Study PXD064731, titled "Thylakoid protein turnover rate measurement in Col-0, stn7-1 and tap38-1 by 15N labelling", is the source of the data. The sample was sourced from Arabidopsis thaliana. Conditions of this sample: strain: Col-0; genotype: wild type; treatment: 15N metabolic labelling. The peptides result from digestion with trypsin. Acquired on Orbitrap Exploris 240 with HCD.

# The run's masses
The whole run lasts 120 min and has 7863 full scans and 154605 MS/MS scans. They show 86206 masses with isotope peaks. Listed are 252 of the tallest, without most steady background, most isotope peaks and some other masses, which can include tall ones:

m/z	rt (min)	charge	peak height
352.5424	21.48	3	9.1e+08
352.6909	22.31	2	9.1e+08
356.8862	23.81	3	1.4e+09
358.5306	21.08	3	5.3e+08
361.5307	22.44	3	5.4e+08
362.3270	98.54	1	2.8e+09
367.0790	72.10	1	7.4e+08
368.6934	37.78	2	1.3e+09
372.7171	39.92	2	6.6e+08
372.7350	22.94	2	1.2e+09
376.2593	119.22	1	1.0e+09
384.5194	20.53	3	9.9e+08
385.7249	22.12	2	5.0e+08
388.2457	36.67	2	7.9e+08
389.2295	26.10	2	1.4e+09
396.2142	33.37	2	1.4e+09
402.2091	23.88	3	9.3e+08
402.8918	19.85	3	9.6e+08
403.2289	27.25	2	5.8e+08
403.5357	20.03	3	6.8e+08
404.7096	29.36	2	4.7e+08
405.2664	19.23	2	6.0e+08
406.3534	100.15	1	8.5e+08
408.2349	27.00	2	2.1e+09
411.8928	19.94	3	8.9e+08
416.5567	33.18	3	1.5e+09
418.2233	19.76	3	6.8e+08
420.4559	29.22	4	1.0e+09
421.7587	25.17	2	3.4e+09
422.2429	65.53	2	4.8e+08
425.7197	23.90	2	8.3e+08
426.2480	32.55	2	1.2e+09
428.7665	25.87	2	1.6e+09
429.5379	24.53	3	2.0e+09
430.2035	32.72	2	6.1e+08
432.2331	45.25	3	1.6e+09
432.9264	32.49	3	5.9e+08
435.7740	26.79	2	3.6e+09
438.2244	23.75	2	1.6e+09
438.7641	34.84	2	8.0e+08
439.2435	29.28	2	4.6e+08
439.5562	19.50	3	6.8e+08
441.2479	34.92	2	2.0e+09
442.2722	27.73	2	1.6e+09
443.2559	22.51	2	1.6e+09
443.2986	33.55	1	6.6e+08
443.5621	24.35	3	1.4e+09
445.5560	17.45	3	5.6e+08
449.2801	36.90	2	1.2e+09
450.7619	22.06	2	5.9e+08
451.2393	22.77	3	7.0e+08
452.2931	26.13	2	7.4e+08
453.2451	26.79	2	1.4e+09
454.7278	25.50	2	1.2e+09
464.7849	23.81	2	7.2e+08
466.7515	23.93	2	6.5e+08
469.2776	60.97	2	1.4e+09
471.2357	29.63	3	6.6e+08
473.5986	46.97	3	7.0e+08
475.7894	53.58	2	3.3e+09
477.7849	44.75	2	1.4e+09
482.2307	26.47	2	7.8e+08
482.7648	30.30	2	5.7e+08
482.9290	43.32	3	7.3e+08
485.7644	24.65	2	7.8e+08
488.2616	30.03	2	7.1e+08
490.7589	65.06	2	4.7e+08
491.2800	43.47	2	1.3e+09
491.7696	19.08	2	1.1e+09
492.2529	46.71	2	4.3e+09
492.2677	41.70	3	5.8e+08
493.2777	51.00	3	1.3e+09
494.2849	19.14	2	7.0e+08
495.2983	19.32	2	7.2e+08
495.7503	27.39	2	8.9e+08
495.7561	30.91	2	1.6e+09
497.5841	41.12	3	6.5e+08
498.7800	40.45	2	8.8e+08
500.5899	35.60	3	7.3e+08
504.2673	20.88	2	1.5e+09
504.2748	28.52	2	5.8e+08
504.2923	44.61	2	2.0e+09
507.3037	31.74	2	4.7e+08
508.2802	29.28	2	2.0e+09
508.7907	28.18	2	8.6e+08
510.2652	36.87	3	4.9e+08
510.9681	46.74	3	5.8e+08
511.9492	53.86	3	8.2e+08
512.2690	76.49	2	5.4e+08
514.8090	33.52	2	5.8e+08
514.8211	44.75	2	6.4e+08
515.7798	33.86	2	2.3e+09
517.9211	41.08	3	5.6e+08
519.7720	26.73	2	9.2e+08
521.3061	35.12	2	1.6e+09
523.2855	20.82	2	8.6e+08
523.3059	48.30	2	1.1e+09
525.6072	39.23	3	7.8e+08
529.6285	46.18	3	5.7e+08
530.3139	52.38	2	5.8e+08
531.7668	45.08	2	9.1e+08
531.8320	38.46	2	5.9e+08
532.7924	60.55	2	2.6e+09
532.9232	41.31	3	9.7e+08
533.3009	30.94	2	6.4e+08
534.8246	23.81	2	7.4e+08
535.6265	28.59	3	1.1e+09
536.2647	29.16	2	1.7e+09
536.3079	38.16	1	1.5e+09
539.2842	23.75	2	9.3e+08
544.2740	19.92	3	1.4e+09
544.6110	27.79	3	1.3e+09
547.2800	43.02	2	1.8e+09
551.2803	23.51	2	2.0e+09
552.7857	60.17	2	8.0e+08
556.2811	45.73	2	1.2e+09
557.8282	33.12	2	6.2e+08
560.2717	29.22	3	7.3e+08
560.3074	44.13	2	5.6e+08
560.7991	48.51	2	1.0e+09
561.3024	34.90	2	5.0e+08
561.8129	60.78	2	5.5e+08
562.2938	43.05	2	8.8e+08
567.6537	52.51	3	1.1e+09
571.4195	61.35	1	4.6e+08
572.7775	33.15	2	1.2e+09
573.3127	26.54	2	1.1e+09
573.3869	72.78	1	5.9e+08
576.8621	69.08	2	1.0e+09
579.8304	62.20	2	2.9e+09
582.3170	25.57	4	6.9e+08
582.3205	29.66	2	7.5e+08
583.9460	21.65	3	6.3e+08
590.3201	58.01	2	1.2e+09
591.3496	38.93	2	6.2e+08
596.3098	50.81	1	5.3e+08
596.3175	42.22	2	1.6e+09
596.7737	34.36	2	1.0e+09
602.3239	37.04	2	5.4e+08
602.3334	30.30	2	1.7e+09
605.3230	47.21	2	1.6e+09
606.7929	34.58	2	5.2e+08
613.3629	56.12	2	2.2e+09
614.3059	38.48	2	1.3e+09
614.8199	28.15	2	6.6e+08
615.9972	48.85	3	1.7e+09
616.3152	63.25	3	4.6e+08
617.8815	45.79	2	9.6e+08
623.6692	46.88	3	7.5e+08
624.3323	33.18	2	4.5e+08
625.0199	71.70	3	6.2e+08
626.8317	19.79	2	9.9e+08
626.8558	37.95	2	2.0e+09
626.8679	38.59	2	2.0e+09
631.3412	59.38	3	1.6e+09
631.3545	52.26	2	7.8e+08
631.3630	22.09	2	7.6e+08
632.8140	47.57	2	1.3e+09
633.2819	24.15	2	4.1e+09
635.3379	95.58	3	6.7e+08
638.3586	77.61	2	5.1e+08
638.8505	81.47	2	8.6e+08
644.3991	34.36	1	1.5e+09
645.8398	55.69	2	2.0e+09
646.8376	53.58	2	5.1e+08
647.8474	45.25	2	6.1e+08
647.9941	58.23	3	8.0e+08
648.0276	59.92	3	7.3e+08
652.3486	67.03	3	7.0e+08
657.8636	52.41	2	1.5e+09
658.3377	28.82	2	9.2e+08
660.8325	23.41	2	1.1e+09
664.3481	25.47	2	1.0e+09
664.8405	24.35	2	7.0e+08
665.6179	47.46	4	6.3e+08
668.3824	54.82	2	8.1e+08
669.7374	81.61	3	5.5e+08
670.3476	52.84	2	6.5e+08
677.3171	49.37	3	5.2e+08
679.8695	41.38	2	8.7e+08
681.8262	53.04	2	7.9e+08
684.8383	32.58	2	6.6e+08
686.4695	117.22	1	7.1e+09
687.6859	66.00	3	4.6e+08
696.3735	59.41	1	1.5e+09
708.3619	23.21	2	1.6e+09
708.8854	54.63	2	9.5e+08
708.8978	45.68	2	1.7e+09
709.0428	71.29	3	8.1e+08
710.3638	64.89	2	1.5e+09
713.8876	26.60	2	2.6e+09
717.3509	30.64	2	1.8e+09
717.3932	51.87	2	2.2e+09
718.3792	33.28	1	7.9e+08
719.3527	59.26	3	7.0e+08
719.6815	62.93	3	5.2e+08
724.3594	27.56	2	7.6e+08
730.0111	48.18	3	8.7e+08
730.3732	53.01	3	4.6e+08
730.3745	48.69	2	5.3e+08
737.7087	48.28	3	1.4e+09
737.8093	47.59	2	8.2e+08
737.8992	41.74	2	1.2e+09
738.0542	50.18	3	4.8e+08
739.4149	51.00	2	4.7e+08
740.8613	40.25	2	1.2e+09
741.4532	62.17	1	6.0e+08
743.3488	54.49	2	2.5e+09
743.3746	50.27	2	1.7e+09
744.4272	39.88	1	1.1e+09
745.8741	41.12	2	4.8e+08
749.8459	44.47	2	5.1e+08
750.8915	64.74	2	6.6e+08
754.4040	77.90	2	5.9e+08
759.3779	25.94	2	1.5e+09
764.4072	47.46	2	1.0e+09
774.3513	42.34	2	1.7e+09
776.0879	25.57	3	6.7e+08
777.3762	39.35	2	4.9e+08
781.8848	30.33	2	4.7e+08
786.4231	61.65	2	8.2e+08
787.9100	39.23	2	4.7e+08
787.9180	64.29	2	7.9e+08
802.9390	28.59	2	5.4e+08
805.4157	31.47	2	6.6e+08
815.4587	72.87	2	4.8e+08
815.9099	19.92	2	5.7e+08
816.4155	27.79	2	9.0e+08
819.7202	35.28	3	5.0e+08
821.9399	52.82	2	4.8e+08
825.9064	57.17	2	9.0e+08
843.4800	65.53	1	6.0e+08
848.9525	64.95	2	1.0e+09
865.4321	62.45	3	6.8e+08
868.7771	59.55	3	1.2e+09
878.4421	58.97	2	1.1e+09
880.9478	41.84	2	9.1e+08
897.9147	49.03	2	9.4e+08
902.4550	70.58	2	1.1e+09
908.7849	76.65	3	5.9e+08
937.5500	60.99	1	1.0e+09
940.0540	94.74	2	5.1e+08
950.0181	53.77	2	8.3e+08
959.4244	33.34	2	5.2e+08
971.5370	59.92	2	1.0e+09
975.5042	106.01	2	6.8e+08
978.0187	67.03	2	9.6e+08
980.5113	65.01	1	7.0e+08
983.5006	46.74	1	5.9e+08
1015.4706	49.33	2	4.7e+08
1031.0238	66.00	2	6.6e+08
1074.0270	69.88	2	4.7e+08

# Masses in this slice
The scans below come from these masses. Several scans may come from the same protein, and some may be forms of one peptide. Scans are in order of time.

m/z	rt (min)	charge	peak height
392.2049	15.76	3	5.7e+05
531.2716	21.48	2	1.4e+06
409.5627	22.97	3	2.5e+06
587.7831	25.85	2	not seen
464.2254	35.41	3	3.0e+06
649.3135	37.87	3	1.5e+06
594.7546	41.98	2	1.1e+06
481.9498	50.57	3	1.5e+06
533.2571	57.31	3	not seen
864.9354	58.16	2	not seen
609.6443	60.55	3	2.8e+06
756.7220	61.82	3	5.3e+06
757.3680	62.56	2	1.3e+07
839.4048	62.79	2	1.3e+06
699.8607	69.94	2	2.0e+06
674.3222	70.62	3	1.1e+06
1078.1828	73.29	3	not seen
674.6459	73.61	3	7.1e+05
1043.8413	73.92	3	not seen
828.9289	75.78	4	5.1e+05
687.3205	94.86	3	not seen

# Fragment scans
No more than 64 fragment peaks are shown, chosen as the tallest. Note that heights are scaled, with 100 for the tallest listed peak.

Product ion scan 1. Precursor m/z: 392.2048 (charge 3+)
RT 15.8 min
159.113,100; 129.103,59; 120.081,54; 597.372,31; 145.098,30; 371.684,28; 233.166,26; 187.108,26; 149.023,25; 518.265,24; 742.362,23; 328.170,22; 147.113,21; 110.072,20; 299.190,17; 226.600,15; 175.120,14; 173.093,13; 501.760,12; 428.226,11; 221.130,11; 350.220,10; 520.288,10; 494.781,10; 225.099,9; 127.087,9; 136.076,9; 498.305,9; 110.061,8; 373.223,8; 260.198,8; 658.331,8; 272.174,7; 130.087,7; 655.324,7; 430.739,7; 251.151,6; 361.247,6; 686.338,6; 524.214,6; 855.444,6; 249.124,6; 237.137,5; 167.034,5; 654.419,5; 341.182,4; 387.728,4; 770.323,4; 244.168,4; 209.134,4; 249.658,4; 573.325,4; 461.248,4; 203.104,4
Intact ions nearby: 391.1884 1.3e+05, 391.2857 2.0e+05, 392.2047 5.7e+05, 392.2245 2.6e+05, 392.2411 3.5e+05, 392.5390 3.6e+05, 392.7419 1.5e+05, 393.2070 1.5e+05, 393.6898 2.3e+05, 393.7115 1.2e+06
Peptide: ATFISHGNTAR
Conf.: 99%
Protein: Stearoyl-[acyl-carrier-protein] 9-desaturase 7, chloroplastic (FAB2, O22832) (or a close relative)
Labelled peaks:
120.08 → F immonium
145.10 → a(2)
371.68 → y(7)++
518.27 → y(5)
742.36 → y(7)
328.17 → y(6)++
110.07 → H immonium
175.12 → y(1)
173.09 → b(2)
501.76 → y(9)++
428.23 → y(8)++
655.32 → y(6)
855.44 → y(8)
461.25 → y(4)

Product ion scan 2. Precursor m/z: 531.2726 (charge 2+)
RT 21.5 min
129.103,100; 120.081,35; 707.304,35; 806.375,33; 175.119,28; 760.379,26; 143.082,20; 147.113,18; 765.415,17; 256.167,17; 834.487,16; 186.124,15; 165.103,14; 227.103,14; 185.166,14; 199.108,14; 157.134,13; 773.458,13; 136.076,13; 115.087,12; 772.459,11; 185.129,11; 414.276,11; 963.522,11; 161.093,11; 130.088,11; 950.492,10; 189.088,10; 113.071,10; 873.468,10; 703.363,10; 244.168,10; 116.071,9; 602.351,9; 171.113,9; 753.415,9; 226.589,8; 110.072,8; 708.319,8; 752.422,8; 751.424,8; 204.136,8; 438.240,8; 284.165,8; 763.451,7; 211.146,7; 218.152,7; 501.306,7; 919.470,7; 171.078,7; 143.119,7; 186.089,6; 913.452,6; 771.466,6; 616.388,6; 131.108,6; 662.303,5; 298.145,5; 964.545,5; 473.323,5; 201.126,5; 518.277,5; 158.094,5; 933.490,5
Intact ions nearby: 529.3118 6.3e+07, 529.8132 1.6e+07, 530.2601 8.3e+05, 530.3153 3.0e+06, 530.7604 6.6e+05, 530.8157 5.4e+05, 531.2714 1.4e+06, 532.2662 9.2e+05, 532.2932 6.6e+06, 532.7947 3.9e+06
Peptide: STLGGQWQGK
Conf.: 90%
Protein: Phosphoglucan, water dikinase, chloroplastic (GWD3, Q6ZY51)
Labelled peaks:
129.10 → y(1)-H2O
760.38 → y(7)
147.11 → y(1)
186.12 → y(2)-H2O
161.09 → a(2)
130.09 → y(1)-NH3
189.09 → b(2)
873.47 → y(8)
703.36 → y(6)
204.14 → y(2)
284.17 → b(3)-H2O
171.08 → b(2)-H2O
518.28 → y(4)

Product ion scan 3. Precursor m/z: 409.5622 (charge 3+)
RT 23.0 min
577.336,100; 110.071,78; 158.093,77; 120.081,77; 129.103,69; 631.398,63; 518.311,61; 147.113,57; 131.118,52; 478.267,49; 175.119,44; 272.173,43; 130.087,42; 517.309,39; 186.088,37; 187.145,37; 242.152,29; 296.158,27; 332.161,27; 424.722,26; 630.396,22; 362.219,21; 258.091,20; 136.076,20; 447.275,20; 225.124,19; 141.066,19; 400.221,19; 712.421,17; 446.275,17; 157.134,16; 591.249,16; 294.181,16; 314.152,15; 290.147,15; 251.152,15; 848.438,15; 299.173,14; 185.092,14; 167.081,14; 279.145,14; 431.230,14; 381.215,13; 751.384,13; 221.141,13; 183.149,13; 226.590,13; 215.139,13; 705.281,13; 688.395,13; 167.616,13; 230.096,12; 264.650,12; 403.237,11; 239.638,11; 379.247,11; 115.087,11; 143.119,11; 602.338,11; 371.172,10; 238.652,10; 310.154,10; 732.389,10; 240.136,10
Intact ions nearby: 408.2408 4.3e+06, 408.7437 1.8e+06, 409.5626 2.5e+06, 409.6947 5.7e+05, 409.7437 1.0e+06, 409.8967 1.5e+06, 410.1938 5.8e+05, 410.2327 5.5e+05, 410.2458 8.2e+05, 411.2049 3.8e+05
Peptide: KIHPC(+57.02)LPSFK
Conf.: 99%
Protein: Phosphoglucan, water dikinase, chloroplastic (GWD3, Q6ZY51)
Labelled peaks:
110.07 → H immonium
120.08 → F immonium
129.10 → y(1)-H2O
147.11 → y(1)
478.27 → y(4)
130.09 → y(1)-NH3
332.16 → internal PSF
424.72 → y(7)++
362.22 → b(3)-NH3
294.18 → y(2)
314.15 → internal PSF-H2O
848.44 → y(7)
381.22 → y(3)
751.38 → y(6)
239.64 → y(4)++
379.25 → b(3)
238.65 → b(4)++
310.15 → b(5)-NH3++
732.39 → b(6)-NH3
Probably mixed in: NALASALR/2 at m/z 408.24, with y(1) 175.12, b(2) 186.09, b(3) 299.17, y(4) 446.28, y(5) 517.31, y(6) 630.40

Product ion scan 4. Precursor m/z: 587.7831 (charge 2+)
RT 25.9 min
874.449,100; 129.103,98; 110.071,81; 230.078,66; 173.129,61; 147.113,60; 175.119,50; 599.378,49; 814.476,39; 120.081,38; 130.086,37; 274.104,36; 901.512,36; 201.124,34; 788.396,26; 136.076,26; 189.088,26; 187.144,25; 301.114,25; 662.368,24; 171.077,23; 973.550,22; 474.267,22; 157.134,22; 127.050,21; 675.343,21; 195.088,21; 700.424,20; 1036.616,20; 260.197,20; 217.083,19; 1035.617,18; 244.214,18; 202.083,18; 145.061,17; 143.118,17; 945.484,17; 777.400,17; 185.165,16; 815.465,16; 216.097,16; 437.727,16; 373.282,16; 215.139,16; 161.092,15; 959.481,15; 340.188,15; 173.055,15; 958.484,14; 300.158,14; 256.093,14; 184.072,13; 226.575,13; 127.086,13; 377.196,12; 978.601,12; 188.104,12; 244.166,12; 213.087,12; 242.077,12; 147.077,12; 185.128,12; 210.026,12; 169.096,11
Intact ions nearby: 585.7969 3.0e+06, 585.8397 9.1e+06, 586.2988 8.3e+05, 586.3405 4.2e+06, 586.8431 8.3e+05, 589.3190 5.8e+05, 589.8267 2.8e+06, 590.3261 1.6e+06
Peptide: NDAPDTAIAMR
Conf.: 99%
Protein: Phosphoglucan, water dikinase, chloroplastic (GWD3, Q6ZY51)
Labelled peaks:
874.45 → y(8)
230.08 → b(2)
175.12 → y(1)
301.11 → b(3)
662.37 → y(6)
202.08 → a(2)
945.48 → y(9)
777.40 → y(7)
437.73 → y(8)++
377.20 → y(3)
Probably mixed in: GDTSNTPELLK/2 at m/z 587.80, with y(1) 147.11, b(2) 173.06, y(2) 260.20, b(3) 274.10, y(3) 373.28, y(5) 599.38, y(6) 700.42

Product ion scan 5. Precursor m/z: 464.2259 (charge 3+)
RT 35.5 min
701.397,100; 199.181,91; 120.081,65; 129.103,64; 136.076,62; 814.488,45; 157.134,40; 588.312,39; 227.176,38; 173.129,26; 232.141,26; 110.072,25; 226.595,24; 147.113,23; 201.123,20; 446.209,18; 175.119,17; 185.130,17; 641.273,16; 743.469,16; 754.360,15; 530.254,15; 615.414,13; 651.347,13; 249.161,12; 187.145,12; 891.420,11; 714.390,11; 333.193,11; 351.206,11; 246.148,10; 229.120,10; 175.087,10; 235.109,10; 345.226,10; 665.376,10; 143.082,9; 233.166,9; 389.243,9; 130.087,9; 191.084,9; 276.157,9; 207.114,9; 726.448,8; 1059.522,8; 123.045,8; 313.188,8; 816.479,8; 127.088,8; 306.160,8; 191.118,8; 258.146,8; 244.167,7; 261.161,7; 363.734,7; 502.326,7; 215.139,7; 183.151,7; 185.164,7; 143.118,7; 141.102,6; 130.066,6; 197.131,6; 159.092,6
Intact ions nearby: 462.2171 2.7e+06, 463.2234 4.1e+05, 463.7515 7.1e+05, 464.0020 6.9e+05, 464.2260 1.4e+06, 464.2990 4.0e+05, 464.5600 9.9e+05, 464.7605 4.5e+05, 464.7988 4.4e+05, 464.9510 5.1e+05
Peptide: ISMPAHLMYDGR
Conf.: 99%
Protein: Stearoyl-[acyl-carrier-protein] 9-desaturase 7, chloroplastic (FAB2, O22832) (or a close relative)
Labelled peaks:
136.08 → Y immonium
173.13 → a(2)
232.14 → y(2)
110.07 → H immonium
201.12 → b(2)
446.21 → y(7)++
175.12 → y(1)
641.27 → y(5)
754.36 → y(6)
530.25 → y(9)++
891.42 → y(7)
1059.52 → y(9)
306.16 → internal PAH

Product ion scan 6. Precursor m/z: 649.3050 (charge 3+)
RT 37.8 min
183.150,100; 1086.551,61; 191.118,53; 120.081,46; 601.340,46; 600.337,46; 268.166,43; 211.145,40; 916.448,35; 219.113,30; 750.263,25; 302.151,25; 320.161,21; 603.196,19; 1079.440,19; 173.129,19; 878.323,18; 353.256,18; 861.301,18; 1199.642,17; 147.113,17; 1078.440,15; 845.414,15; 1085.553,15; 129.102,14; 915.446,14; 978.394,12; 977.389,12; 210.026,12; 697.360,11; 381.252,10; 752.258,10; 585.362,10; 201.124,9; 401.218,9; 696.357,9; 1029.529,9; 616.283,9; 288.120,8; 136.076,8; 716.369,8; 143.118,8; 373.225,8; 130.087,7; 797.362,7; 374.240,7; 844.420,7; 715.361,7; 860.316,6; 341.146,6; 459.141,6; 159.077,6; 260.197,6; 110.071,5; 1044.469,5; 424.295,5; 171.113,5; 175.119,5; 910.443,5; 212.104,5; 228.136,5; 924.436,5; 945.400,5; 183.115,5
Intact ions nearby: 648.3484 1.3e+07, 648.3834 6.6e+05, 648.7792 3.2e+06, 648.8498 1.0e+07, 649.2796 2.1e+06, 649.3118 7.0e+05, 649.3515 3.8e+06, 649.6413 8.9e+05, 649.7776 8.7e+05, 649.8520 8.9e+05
Peptide: VPNSGNFSVVC(+57.02)HWDATR
Conf.: 60%
Other possibilities: something unlisted 40%
Protein: Phosphoglucan, water dikinase, chloroplastic (GWD3, Q6ZY51), if the peptide is right
Labelled peaks:
120.08 → F immonium
616.28 → y(16)+++
110.07 → H immonium
1044.47 → y(8)
175.12 → y(1)
945.40 → y(7)

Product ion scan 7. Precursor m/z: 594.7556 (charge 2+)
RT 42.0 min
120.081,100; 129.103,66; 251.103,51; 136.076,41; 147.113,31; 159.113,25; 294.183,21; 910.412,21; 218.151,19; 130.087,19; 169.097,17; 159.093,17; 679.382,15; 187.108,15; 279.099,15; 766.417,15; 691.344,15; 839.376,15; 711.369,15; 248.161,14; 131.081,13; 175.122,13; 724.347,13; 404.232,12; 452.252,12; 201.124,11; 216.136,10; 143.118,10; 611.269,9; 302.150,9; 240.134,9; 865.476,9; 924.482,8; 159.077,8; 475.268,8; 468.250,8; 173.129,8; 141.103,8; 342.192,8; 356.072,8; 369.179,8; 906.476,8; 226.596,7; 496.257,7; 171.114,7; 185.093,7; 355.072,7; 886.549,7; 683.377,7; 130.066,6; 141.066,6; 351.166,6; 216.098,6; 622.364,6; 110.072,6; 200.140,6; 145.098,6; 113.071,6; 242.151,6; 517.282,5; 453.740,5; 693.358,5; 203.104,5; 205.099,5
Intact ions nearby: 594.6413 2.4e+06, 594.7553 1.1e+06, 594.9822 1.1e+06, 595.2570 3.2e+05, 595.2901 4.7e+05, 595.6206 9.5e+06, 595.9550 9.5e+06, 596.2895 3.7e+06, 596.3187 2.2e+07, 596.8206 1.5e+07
Peptide: DYADLC(+57.02)FER
Conf.: 99%
Protein: Myrosinase 2 (TGG2, Q9C5C2)
Labelled peaks:
120.08 → F immonium
251.10 → a(2)
136.08 → Y immonium
910.41 → y(7)
279.10 → b(2)
839.38 → y(6)
175.12 → y(1)
724.35 → y(5)
611.27 → y(4)

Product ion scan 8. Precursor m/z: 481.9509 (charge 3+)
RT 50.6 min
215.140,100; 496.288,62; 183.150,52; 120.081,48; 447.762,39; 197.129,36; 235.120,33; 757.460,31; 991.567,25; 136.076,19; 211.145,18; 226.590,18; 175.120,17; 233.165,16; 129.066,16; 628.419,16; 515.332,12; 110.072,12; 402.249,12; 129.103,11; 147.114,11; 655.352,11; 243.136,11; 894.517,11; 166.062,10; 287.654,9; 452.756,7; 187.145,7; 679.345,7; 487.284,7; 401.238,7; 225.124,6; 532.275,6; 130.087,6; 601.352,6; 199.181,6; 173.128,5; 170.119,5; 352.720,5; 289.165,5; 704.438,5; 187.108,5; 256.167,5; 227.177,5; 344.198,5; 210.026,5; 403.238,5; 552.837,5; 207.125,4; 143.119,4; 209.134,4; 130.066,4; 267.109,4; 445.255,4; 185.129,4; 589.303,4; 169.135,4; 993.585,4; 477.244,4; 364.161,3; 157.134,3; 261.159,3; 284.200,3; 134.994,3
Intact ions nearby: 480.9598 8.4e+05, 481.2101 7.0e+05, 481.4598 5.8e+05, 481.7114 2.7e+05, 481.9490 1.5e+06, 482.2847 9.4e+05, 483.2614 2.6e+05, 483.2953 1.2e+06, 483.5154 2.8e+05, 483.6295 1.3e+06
Peptide: EIPLPHELILNR
Conf.: 75%
Other possibilities: something unlisted 25%
Labelled peaks:
215.14 → a(2)
496.29 → y(8)++
183.15 → internal IP-CO
447.76 → y(7)++
235.12 → internal PH
757.46 → y(6)
991.57 → y(8)
211.15 → internal IP
175.12 → y(1)
628.42 → y(5)
515.33 → y(4)
110.07 → H immonium
402.25 → y(3)
243.14 → b(2)
894.52 → y(7)
487.28 → y(8)-H2O++
225.12 → b(2)-H2O
601.35 → y(10)++
199.18 → internal LI-CO
289.17 → y(2)
227.18 → internal LI
344.20 → b(6)++
552.84 → y(9)++
207.13 → internal PH-CO
267.11 → internal HE
445.26 → internal PLPH
477.24 → internal LPHE
364.16 → internal PHE

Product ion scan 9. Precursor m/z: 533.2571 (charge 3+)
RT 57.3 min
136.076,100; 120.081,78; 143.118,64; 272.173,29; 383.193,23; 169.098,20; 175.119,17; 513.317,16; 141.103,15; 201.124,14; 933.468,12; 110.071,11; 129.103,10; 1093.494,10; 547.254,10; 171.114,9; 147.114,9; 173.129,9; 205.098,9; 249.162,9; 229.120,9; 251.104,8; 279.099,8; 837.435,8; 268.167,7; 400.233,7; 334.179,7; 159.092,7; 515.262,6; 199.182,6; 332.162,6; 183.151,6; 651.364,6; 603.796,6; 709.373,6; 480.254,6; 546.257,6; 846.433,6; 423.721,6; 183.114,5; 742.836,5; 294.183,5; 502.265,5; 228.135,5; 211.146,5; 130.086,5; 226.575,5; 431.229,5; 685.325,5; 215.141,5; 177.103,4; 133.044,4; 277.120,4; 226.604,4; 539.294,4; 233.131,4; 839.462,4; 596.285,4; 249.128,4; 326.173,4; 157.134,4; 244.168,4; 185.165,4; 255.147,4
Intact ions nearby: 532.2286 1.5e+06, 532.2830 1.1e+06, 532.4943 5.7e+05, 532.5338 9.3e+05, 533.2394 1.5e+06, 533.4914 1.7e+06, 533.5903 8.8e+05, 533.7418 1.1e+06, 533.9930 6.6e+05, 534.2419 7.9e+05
Peptide: no reliable match

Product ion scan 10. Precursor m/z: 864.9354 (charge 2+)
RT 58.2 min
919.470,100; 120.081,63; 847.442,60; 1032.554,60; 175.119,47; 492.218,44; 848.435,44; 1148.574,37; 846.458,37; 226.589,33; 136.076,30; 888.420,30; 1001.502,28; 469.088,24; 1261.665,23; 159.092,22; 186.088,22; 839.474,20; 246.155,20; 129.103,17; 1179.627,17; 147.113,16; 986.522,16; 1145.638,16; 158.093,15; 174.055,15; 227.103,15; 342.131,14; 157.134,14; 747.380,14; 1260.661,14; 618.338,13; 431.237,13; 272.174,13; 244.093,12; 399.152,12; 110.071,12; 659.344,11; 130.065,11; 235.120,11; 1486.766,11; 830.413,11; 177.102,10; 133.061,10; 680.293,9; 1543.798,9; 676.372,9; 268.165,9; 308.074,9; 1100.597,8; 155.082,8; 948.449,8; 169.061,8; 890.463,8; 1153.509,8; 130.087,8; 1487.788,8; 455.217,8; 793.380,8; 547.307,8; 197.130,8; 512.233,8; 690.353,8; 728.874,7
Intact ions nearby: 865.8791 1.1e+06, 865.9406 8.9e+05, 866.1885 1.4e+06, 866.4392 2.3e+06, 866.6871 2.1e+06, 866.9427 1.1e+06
Peptide: NAGPEDLIATEAMLQR
Conf.: 99%
Protein: Phosphoglucan, water dikinase, chloroplastic (GWD3, Q6ZY51)
Labelled peaks:
919.47 → y(8)
1032.55 → y(9)
175.12 → y(1)
848.44 → y(7)
186.09 → b(2)
1145.64 → y(10)
158.09 → a(2)
342.13 → internal PED
747.38 → y(6)
1260.66 → y(11)
618.34 → y(5)
399.15 → internal GPED
1486.77 → y(13)
830.41 → y(7)-H2O
680.29 → b(7)-NH3
1543.80 → y(14)
169.06 → b(2)-NH3
455.22 → internal PEDL
793.38 → b(8)-NH3
547.31 → y(4)

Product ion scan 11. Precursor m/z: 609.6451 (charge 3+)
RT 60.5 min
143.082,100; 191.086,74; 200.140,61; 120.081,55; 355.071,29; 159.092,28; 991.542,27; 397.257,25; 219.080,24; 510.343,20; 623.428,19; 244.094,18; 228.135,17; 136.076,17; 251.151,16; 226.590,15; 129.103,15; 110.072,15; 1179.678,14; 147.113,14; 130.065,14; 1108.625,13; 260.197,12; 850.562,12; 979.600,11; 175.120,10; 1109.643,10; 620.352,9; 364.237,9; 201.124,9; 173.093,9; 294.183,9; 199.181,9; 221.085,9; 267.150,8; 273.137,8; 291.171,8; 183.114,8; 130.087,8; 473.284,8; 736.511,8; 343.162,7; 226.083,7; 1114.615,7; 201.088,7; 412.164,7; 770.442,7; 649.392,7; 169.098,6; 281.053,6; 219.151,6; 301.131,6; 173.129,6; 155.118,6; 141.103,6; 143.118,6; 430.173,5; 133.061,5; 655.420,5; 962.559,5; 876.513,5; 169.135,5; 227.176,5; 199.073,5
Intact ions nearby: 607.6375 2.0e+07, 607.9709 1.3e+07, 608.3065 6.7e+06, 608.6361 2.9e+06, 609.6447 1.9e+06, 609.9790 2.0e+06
Peptide: SMENWAEENLLIHLK
Conf.: 99%
Protein: Stearoyl-[acyl-carrier-protein] 9-desaturase 7, chloroplastic (FAB2, O22832)
Labelled peaks:
191.09 → a(2)
159.09 → W immonium
397.26 → y(3)
219.08 → b(2)
510.34 → y(4)
623.43 → y(5)
129.10 → y(1)-H2O
110.07 → H immonium
1179.68 → y(10)
147.11 → y(1)
1108.63 → y(9)
260.20 → y(2)
850.56 → y(7)
979.60 → y(8)
364.24 → internal LIH
130.09 → y(1)-NH3
736.51 → y(6)
412.16 → internal ENW-H2O
430.17 → internal ENW
962.56 → y(8)-NH3

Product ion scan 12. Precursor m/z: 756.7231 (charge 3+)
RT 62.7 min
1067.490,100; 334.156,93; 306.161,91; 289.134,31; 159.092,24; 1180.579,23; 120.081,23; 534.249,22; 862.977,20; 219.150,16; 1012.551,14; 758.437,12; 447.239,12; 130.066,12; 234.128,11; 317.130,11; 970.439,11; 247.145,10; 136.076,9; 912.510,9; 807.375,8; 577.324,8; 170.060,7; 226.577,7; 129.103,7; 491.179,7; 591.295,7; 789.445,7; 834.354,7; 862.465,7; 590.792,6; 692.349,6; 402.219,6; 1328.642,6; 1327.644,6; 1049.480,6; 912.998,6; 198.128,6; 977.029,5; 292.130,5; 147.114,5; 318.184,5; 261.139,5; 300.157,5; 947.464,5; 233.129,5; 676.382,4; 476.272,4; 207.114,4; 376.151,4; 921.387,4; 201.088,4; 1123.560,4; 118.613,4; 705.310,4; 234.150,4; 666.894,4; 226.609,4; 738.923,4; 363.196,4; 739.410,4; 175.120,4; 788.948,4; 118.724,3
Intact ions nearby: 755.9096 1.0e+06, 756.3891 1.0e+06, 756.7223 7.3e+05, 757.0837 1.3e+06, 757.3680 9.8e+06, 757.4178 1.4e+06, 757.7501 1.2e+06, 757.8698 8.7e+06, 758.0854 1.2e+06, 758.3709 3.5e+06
Peptide: GPVMITRWFLPYDDTLESK
Conf.: 99%
Protein: Myrosinase 2 (TGG2, Q9C5C2)
Labelled peaks:
1067.49 → y(9)
159.09 → W immonium
1180.58 → y(10)
120.08 → F immonium
534.25 → y(9)++
447.24 → internal WFL
970.44 → y(8)
136.08 → Y immonium
807.38 → y(7)
577.32 → y(5)
129.10 → y(1)-H2O
491.18 → internal PYDD
591.30 → y(10)++ 13C
590.79 → y(10)++
692.35 → y(6)
1328.64 → y(11) 13C
1327.64 → y(11)
1049.48 → y(9)-H2O
147.11 → y(1)
476.27 → y(4)
376.15 → internal PYD
705.31 → internal PYDDTL

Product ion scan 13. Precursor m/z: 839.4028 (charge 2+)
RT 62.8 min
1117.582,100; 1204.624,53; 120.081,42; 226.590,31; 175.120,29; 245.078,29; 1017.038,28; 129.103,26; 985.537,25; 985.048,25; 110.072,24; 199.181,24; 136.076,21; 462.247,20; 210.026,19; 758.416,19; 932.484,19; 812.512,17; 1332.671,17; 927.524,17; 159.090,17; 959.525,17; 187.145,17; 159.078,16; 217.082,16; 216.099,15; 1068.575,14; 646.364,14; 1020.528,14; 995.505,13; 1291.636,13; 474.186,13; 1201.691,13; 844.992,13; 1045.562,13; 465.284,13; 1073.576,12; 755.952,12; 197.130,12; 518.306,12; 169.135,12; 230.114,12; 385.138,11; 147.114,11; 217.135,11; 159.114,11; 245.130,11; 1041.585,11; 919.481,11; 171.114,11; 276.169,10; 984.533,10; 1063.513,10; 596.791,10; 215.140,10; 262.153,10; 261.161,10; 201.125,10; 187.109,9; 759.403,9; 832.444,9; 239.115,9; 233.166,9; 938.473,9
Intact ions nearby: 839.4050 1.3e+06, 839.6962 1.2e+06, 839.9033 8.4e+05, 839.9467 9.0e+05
Peptide: DETGASPTSWAIWTR
Conf.: 99%
Protein: Stearoyl-[acyl-carrier-protein] 9-desaturase 7, chloroplastic (FAB2, O22832)
Labelled peaks:
1117.58 → y(9)
1204.62 → y(10)
175.12 → y(1)
245.08 → b(2)
462.25 → y(3)
1332.67 → y(12)
159.09 → W immonium
217.08 → a(2)
216.10 → internal GAS
646.36 → y(5)
1020.53 → y(8)
474.19 → b(5)
230.11 → internal TGA
385.14 → b(4)-H2O
919.48 → y(7)
276.17 → y(2)
832.44 → y(6)

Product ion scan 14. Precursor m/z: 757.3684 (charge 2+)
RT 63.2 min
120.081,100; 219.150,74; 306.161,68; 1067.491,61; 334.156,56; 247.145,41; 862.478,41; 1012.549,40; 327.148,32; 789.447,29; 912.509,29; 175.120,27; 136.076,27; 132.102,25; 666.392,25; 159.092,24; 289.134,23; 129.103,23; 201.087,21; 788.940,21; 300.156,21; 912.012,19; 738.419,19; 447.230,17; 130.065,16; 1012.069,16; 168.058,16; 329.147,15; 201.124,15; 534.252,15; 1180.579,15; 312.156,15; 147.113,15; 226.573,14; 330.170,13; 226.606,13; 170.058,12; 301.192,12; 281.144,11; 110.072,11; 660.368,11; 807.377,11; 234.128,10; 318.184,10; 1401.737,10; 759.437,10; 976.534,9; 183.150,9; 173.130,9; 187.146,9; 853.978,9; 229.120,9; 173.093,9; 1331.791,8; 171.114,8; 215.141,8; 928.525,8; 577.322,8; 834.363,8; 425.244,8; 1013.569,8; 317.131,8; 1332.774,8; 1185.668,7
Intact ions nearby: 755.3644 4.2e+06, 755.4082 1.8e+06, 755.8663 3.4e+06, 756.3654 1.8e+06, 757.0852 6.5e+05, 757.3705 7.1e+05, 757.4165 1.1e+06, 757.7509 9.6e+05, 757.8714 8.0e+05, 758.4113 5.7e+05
Against scan 12, the neutral mass is about 754.43 Da lighter. Recurring here: that scan's y(1), y(5), y(7), y(9), y(9)++ and y(10).
Peptide: WFLPYDDTLESK
Conf.: 90%
Protein: Myrosinase 2 (TGG2, Q9C5C2)
Labelled peaks:
120.08 → F immonium
306.16 → a(2)
1067.49 → y(9)
334.16 → b(2)
136.08 → Y immonium
159.09 → W immonium
129.10 → y(1)-H2O
534.25 → y(9)++
1180.58 → y(10)
312.16 → internal DTL-H2O
147.11 → y(1)
330.17 → internal DTL
807.38 → y(7)
577.32 → y(5)

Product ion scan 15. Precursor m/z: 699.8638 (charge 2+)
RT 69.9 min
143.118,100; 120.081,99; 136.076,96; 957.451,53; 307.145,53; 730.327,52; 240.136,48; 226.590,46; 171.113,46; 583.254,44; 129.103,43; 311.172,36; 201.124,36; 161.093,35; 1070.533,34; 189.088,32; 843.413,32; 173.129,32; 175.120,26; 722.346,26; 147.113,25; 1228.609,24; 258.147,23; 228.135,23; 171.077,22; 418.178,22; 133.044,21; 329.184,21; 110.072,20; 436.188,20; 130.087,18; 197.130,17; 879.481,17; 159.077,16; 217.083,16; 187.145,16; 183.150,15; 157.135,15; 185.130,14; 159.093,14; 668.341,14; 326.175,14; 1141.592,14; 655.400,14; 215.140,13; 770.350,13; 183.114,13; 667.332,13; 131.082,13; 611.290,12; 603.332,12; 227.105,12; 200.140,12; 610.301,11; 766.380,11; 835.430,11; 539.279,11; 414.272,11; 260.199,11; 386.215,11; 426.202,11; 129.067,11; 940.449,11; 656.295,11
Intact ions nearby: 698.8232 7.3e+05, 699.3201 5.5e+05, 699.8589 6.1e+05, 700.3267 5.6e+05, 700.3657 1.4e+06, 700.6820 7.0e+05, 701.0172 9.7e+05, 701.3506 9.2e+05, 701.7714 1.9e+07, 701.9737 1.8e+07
Peptide: GLSALNLFFEC(+57.02)K
Conf.: 99%
Protein: Phosphoglucan, water dikinase, chloroplastic (GWD3, Q6ZY51)
Labelled peaks:
143.12 → a(2)
120.08 → F immonium
957.45 → y(7)
307.15 → y(2)
730.33 → y(5)
240.14 → b(3)-H2O
171.11 → b(2)
583.25 → y(4)
129.10 → y(1)-H2O
311.17 → b(4)-H2O
201.12 → internal LS
1070.53 → y(8)
843.41 → y(6)
173.13 → internal LS-CO
147.11 → y(1)
1228.61 → y(10)
258.15 → b(3)
228.14 → internal LN
418.18 → y(3)-H2O
133.04 → C(cam) immonium
329.18 → b(4)
436.19 → y(3)
130.09 → y(1)-NH3
159.08 → internal SA
157.14 → internal AL-CO
185.13 → internal AL
1141.59 → y(9)
183.11 → internal LS-H2O
131.08 → internal SA-CO
200.14 → internal LN-CO
539.28 → b(6)-NH3

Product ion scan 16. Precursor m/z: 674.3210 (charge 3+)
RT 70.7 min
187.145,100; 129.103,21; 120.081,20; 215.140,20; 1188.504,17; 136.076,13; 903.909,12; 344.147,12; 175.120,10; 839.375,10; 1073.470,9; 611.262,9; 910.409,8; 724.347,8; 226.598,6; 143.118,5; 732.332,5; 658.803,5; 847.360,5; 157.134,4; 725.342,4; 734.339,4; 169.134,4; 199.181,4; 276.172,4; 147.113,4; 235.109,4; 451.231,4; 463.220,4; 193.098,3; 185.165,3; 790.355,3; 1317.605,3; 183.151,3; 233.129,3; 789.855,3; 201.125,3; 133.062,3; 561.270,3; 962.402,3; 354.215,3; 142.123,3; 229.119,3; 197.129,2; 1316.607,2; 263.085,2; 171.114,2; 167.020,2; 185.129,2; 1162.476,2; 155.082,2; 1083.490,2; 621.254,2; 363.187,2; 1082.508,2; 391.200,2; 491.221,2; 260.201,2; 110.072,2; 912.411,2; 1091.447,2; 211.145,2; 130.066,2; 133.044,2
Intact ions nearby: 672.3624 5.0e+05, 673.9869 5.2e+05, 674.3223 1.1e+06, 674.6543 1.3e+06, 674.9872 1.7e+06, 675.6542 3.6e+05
Against scan 7, the neutral mass is about 832.44 Da heavier. Recurring here: scan 7's y(1), y(4), y(5), y(6) and y(7).
Peptide: TIIDDFKDYADLC(+57.02)FER
Conf.: 99%
Protein: Myrosinase 2 (TGG2, Q9C5C2)
Labelled peaks:
187.15 → a(2)
120.08 → F immonium
215.14 → b(2)
1188.50 → y(9)
136.08 → Y immonium
903.91 → y(14)++
344.15 → internal IDD
175.12 → y(1)
839.38 → y(6)
1073.47 → y(8)
611.26 → y(4)
910.41 → y(7)
724.35 → y(5)
732.33 → y(11)++
658.80 → y(10)++
847.36 → y(13)++
276.17 → internal FK
235.11 → internal YA
451.23 → y(3)
463.22 → internal YADL
790.36 → y(12)++ 13C
1317.61 → y(10) 13C
789.86 → y(12)++
201.13 → internal ID-CO
229.12 → internal ID
197.13 → b(2)-H2O
1316.61 → y(10)
391.20 → internal DFK
133.04 → C(cam) immonium

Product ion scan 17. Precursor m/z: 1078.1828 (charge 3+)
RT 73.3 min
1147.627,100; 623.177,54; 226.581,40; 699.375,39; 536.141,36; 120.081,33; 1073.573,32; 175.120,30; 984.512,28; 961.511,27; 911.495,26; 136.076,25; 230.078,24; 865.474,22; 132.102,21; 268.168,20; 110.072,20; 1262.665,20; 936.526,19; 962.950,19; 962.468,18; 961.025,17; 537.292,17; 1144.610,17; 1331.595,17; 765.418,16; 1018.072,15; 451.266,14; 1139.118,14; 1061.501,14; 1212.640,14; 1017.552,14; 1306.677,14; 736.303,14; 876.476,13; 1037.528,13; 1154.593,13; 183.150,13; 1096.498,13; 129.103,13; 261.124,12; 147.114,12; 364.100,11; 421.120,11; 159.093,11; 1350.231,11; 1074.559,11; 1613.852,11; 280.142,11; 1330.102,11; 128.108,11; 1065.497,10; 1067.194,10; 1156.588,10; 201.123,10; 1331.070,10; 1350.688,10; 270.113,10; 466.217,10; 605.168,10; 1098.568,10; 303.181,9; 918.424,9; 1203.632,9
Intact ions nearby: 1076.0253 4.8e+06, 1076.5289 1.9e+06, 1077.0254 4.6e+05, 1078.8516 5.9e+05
Peptide: C(+39.99)YGGDSSTEPYIVAHNQLLAHATVVDLYR
Conf.: 40%
Other possibilities: something unlisted 60%
Protein: Myrosinase 2 (TGG2, Q9C5C2), if the peptide is right
Labelled peaks:
623.18 → b(6)
536.14 → b(5)
1073.57 → y(9)
175.12 → y(1)
136.08 → Y immonium
230.08 → internal GGD
865.47 → y(7)
110.07 → H immonium
936.53 → y(8)
537.29 → y(9)++
1144.61 → y(10)
451.27 → y(3)
364.10 → b(3)
421.12 → b(4)
280.14 → internal AHA
605.17 → b(6)-H2O

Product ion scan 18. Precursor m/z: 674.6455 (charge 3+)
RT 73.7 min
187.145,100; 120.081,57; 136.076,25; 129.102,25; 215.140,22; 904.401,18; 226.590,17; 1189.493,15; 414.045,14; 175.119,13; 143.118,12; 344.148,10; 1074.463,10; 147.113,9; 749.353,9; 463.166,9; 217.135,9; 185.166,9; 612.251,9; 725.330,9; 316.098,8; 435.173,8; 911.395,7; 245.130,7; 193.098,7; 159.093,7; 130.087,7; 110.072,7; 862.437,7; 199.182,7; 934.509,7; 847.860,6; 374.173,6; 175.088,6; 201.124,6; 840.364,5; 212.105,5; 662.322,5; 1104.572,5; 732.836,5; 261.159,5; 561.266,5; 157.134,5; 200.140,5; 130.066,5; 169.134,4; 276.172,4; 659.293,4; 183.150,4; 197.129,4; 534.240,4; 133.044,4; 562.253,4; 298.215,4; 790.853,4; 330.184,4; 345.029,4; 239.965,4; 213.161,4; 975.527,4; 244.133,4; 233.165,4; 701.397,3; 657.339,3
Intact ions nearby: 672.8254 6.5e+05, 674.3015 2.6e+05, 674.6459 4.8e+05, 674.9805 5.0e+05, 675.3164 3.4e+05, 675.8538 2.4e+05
Peptide: no peptide assigned

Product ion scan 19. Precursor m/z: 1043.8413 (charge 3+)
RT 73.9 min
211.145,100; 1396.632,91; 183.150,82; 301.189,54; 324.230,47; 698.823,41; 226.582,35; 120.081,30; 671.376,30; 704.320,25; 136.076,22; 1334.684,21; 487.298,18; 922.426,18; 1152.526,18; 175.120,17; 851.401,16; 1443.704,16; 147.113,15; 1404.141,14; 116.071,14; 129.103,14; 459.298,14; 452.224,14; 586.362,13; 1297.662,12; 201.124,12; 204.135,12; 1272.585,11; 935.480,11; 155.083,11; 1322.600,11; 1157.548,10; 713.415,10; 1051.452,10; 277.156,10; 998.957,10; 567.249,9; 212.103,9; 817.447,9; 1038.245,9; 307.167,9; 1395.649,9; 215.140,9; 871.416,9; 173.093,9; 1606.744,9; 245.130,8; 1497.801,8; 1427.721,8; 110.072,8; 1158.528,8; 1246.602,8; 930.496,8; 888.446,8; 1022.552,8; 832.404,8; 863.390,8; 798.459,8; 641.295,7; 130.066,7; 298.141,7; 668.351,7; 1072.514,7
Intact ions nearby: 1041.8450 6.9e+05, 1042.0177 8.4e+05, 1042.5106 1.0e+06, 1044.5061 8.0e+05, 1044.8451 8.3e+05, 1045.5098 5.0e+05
Peptide: PLIYVTENGFSTSGGPIPFTEAFHDYNR
Conf.: 99%
Protein: Myrosinase 2 (TGG2, Q9C5C2)
Labelled peaks:
211.15 → b(2)
1396.63 → y(11)
183.15 → a(2)
324.23 → b(3)
698.82 → y(11)++
120.08 → F immonium
704.32 → y(5)
136.08 → Y immonium
487.30 → b(4)
922.43 → y(7)
1152.53 → y(9)
175.12 → y(1)
851.40 → y(6)
459.30 → a(4)
452.22 → y(3)
586.36 → b(5)
201.12 → internal VT
1272.59 → y(23)++
155.08 → internal GP
1157.55 → y(21)++
1051.45 → y(8)
277.16 → internal IY
567.25 → y(4)
212.10 → internal GGP
1606.74 → y(13)
245.13 → internal PF
110.07 → H immonium
930.50 → b(8)
832.40 → y(14)++
798.46 → b(7)-H2O
641.30 → y(10)-H2O++

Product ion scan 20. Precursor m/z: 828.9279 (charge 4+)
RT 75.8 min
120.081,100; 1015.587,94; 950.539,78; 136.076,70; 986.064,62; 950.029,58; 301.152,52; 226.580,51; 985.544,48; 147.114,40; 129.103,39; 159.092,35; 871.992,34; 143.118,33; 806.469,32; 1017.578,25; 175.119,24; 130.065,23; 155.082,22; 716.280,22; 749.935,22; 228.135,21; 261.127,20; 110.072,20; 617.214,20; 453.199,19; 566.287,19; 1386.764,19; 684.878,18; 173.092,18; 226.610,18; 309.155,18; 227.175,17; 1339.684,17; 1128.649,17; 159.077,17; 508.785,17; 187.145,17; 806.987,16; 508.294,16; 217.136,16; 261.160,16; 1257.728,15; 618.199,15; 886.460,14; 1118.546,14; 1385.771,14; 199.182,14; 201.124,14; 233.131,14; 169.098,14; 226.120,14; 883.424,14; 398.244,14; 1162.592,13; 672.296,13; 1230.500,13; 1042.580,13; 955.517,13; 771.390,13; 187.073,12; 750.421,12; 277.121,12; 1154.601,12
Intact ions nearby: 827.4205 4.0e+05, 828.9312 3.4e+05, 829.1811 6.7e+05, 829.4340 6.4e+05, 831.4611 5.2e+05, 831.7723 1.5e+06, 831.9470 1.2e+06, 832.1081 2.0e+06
Peptide: ADGDEEVSAANGNIAGVMLLQELPHLSHLGVR
Conf.: 90%
Protein: Phosphoglucan, water dikinase, chloroplastic (GWD3, Q6ZY51)
Labelled peaks:
1015.59 → y(9)
950.54 → y(17)++ 13C
950.03 → y(17)++
985.54 → y(18)++
871.99 → y(15)++
806.47 → y(14)++
175.12 → y(1)
716.28 → b(7)
749.94 → y(13)++
228.14 → internal AGV
110.07 → H immonium
617.21 → b(6)
1386.76 → y(12) 13C
684.88 → y(12)-NH3++
1128.65 → y(10)
159.08 → a(2)
508.29 → y(9)++
261.16 → y(7)+++
1257.73 → y(11)
1385.77 → y(12)
1230.50 → b(13)
187.07 → b(2)

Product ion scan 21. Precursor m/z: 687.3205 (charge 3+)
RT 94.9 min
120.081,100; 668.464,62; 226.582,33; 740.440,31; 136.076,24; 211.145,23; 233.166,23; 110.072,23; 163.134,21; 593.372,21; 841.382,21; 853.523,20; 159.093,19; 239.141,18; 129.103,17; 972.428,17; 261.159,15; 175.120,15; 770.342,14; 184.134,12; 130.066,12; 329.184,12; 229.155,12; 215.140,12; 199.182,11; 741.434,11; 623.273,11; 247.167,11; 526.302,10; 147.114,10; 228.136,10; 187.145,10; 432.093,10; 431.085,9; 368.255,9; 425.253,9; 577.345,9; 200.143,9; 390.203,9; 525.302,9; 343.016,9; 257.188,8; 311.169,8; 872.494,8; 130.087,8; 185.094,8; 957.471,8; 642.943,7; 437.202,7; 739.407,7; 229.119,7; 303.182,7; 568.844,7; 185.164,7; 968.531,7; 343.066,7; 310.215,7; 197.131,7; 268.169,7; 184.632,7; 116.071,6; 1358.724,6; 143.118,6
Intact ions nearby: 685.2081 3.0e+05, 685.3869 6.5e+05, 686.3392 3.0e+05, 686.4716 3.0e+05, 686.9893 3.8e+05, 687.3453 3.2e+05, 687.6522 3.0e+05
Peptide: LFEIDPDGTVMAFADMMR isolated at M+1
Conf.: 90%
Protein: Stearoyl-[acyl-carrier-protein] 9-desaturase 7, chloroplastic (FAB2, O22832)
Labelled peaks:
120.08 → F immonium
233.17 → a(2)
841.38 → y(7)
972.43 → y(8)
261.16 → b(2)
175.12 → y(1)
770.34 → y(6)
623.27 → y(5)
390.20 → b(3)
437.20 → y(3)

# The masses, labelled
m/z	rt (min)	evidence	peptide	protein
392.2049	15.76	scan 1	ATFISHGNTAR	FAB2 (or a close relative)
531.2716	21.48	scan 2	STLGGQWQGK	GWD3
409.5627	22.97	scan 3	KIHPC(+57.02)LPSFK	GWD3
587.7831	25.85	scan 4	NDAPDTAIAMR	GWD3
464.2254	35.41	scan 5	ISMPAHLMYDGR	FAB2 (or a close relative)
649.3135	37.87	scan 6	VPNSGNFSVVC(+57.02)HWDATR (uncertain)	GWD3, if the peptide is right
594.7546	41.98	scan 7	DYADLC(+57.02)FER	TGG2
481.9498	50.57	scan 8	EIPLPHELILNR (uncertain)	-
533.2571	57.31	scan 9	unknown	-
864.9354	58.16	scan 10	NAGPEDLIATEAMLQR	GWD3
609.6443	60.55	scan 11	SMENWAEENLLIHLK	FAB2
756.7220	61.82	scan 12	GPVMITRWFLPYDDTLESK	TGG2
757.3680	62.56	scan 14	WFLPYDDTLESK	TGG2
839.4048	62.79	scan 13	DETGASPTSWAIWTR	FAB2
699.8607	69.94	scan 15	GLSALNLFFEC(+57.02)K	GWD3
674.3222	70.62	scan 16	TIIDDFKDYADLC(+57.02)FER	TGG2
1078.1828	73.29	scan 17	C(+39.99)YGGDSSTEPYIVAHNQLLAHATVVDLYR (only a guess)	TGG2, if the peptide is right
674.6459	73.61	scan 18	unknown	-
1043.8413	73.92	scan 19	PLIYVTENGFSTSGGPIPFTEAFHDYNR	TGG2
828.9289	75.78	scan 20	ADGDEEVSAANGNIAGVMLLQELPHLSHLGVR	GWD3
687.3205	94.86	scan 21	LFEIDPDGTVMAFADMMR isolated at M+1	FAB2

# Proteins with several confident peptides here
- Scans 1, 5, 11, 13 and 21: 5 peptides of Stearoyl-[acyl-carrier-protein] 9-desaturase 7, chloroplastic (FAB2, O22832). These scans cover residues 80-94, 161-175, 236-246, 281-298 and 301-312 of its 401 residues. 2 of the peptides could also come from a close relative.
- Scans 2, 3, 4, 10, 15 and 20: 6 peptides of Phosphoglucan, water dikinase, chloroplastic (GWD3, Q6ZY51). These scans cover residues 212-221, 345-354, 394-409, 456-467, 506-516 and 732-763 of its 1196 residues. Scan 6 may belong here too.
- Scans 7, 12, 14, 16 and 19: 5 peptides of Myrosinase 2 (TGG2, Q9C5C2). These scans cover residues 189-204, 283-301 and 424-451 of its 547 residues. Scan 17 may belong here too.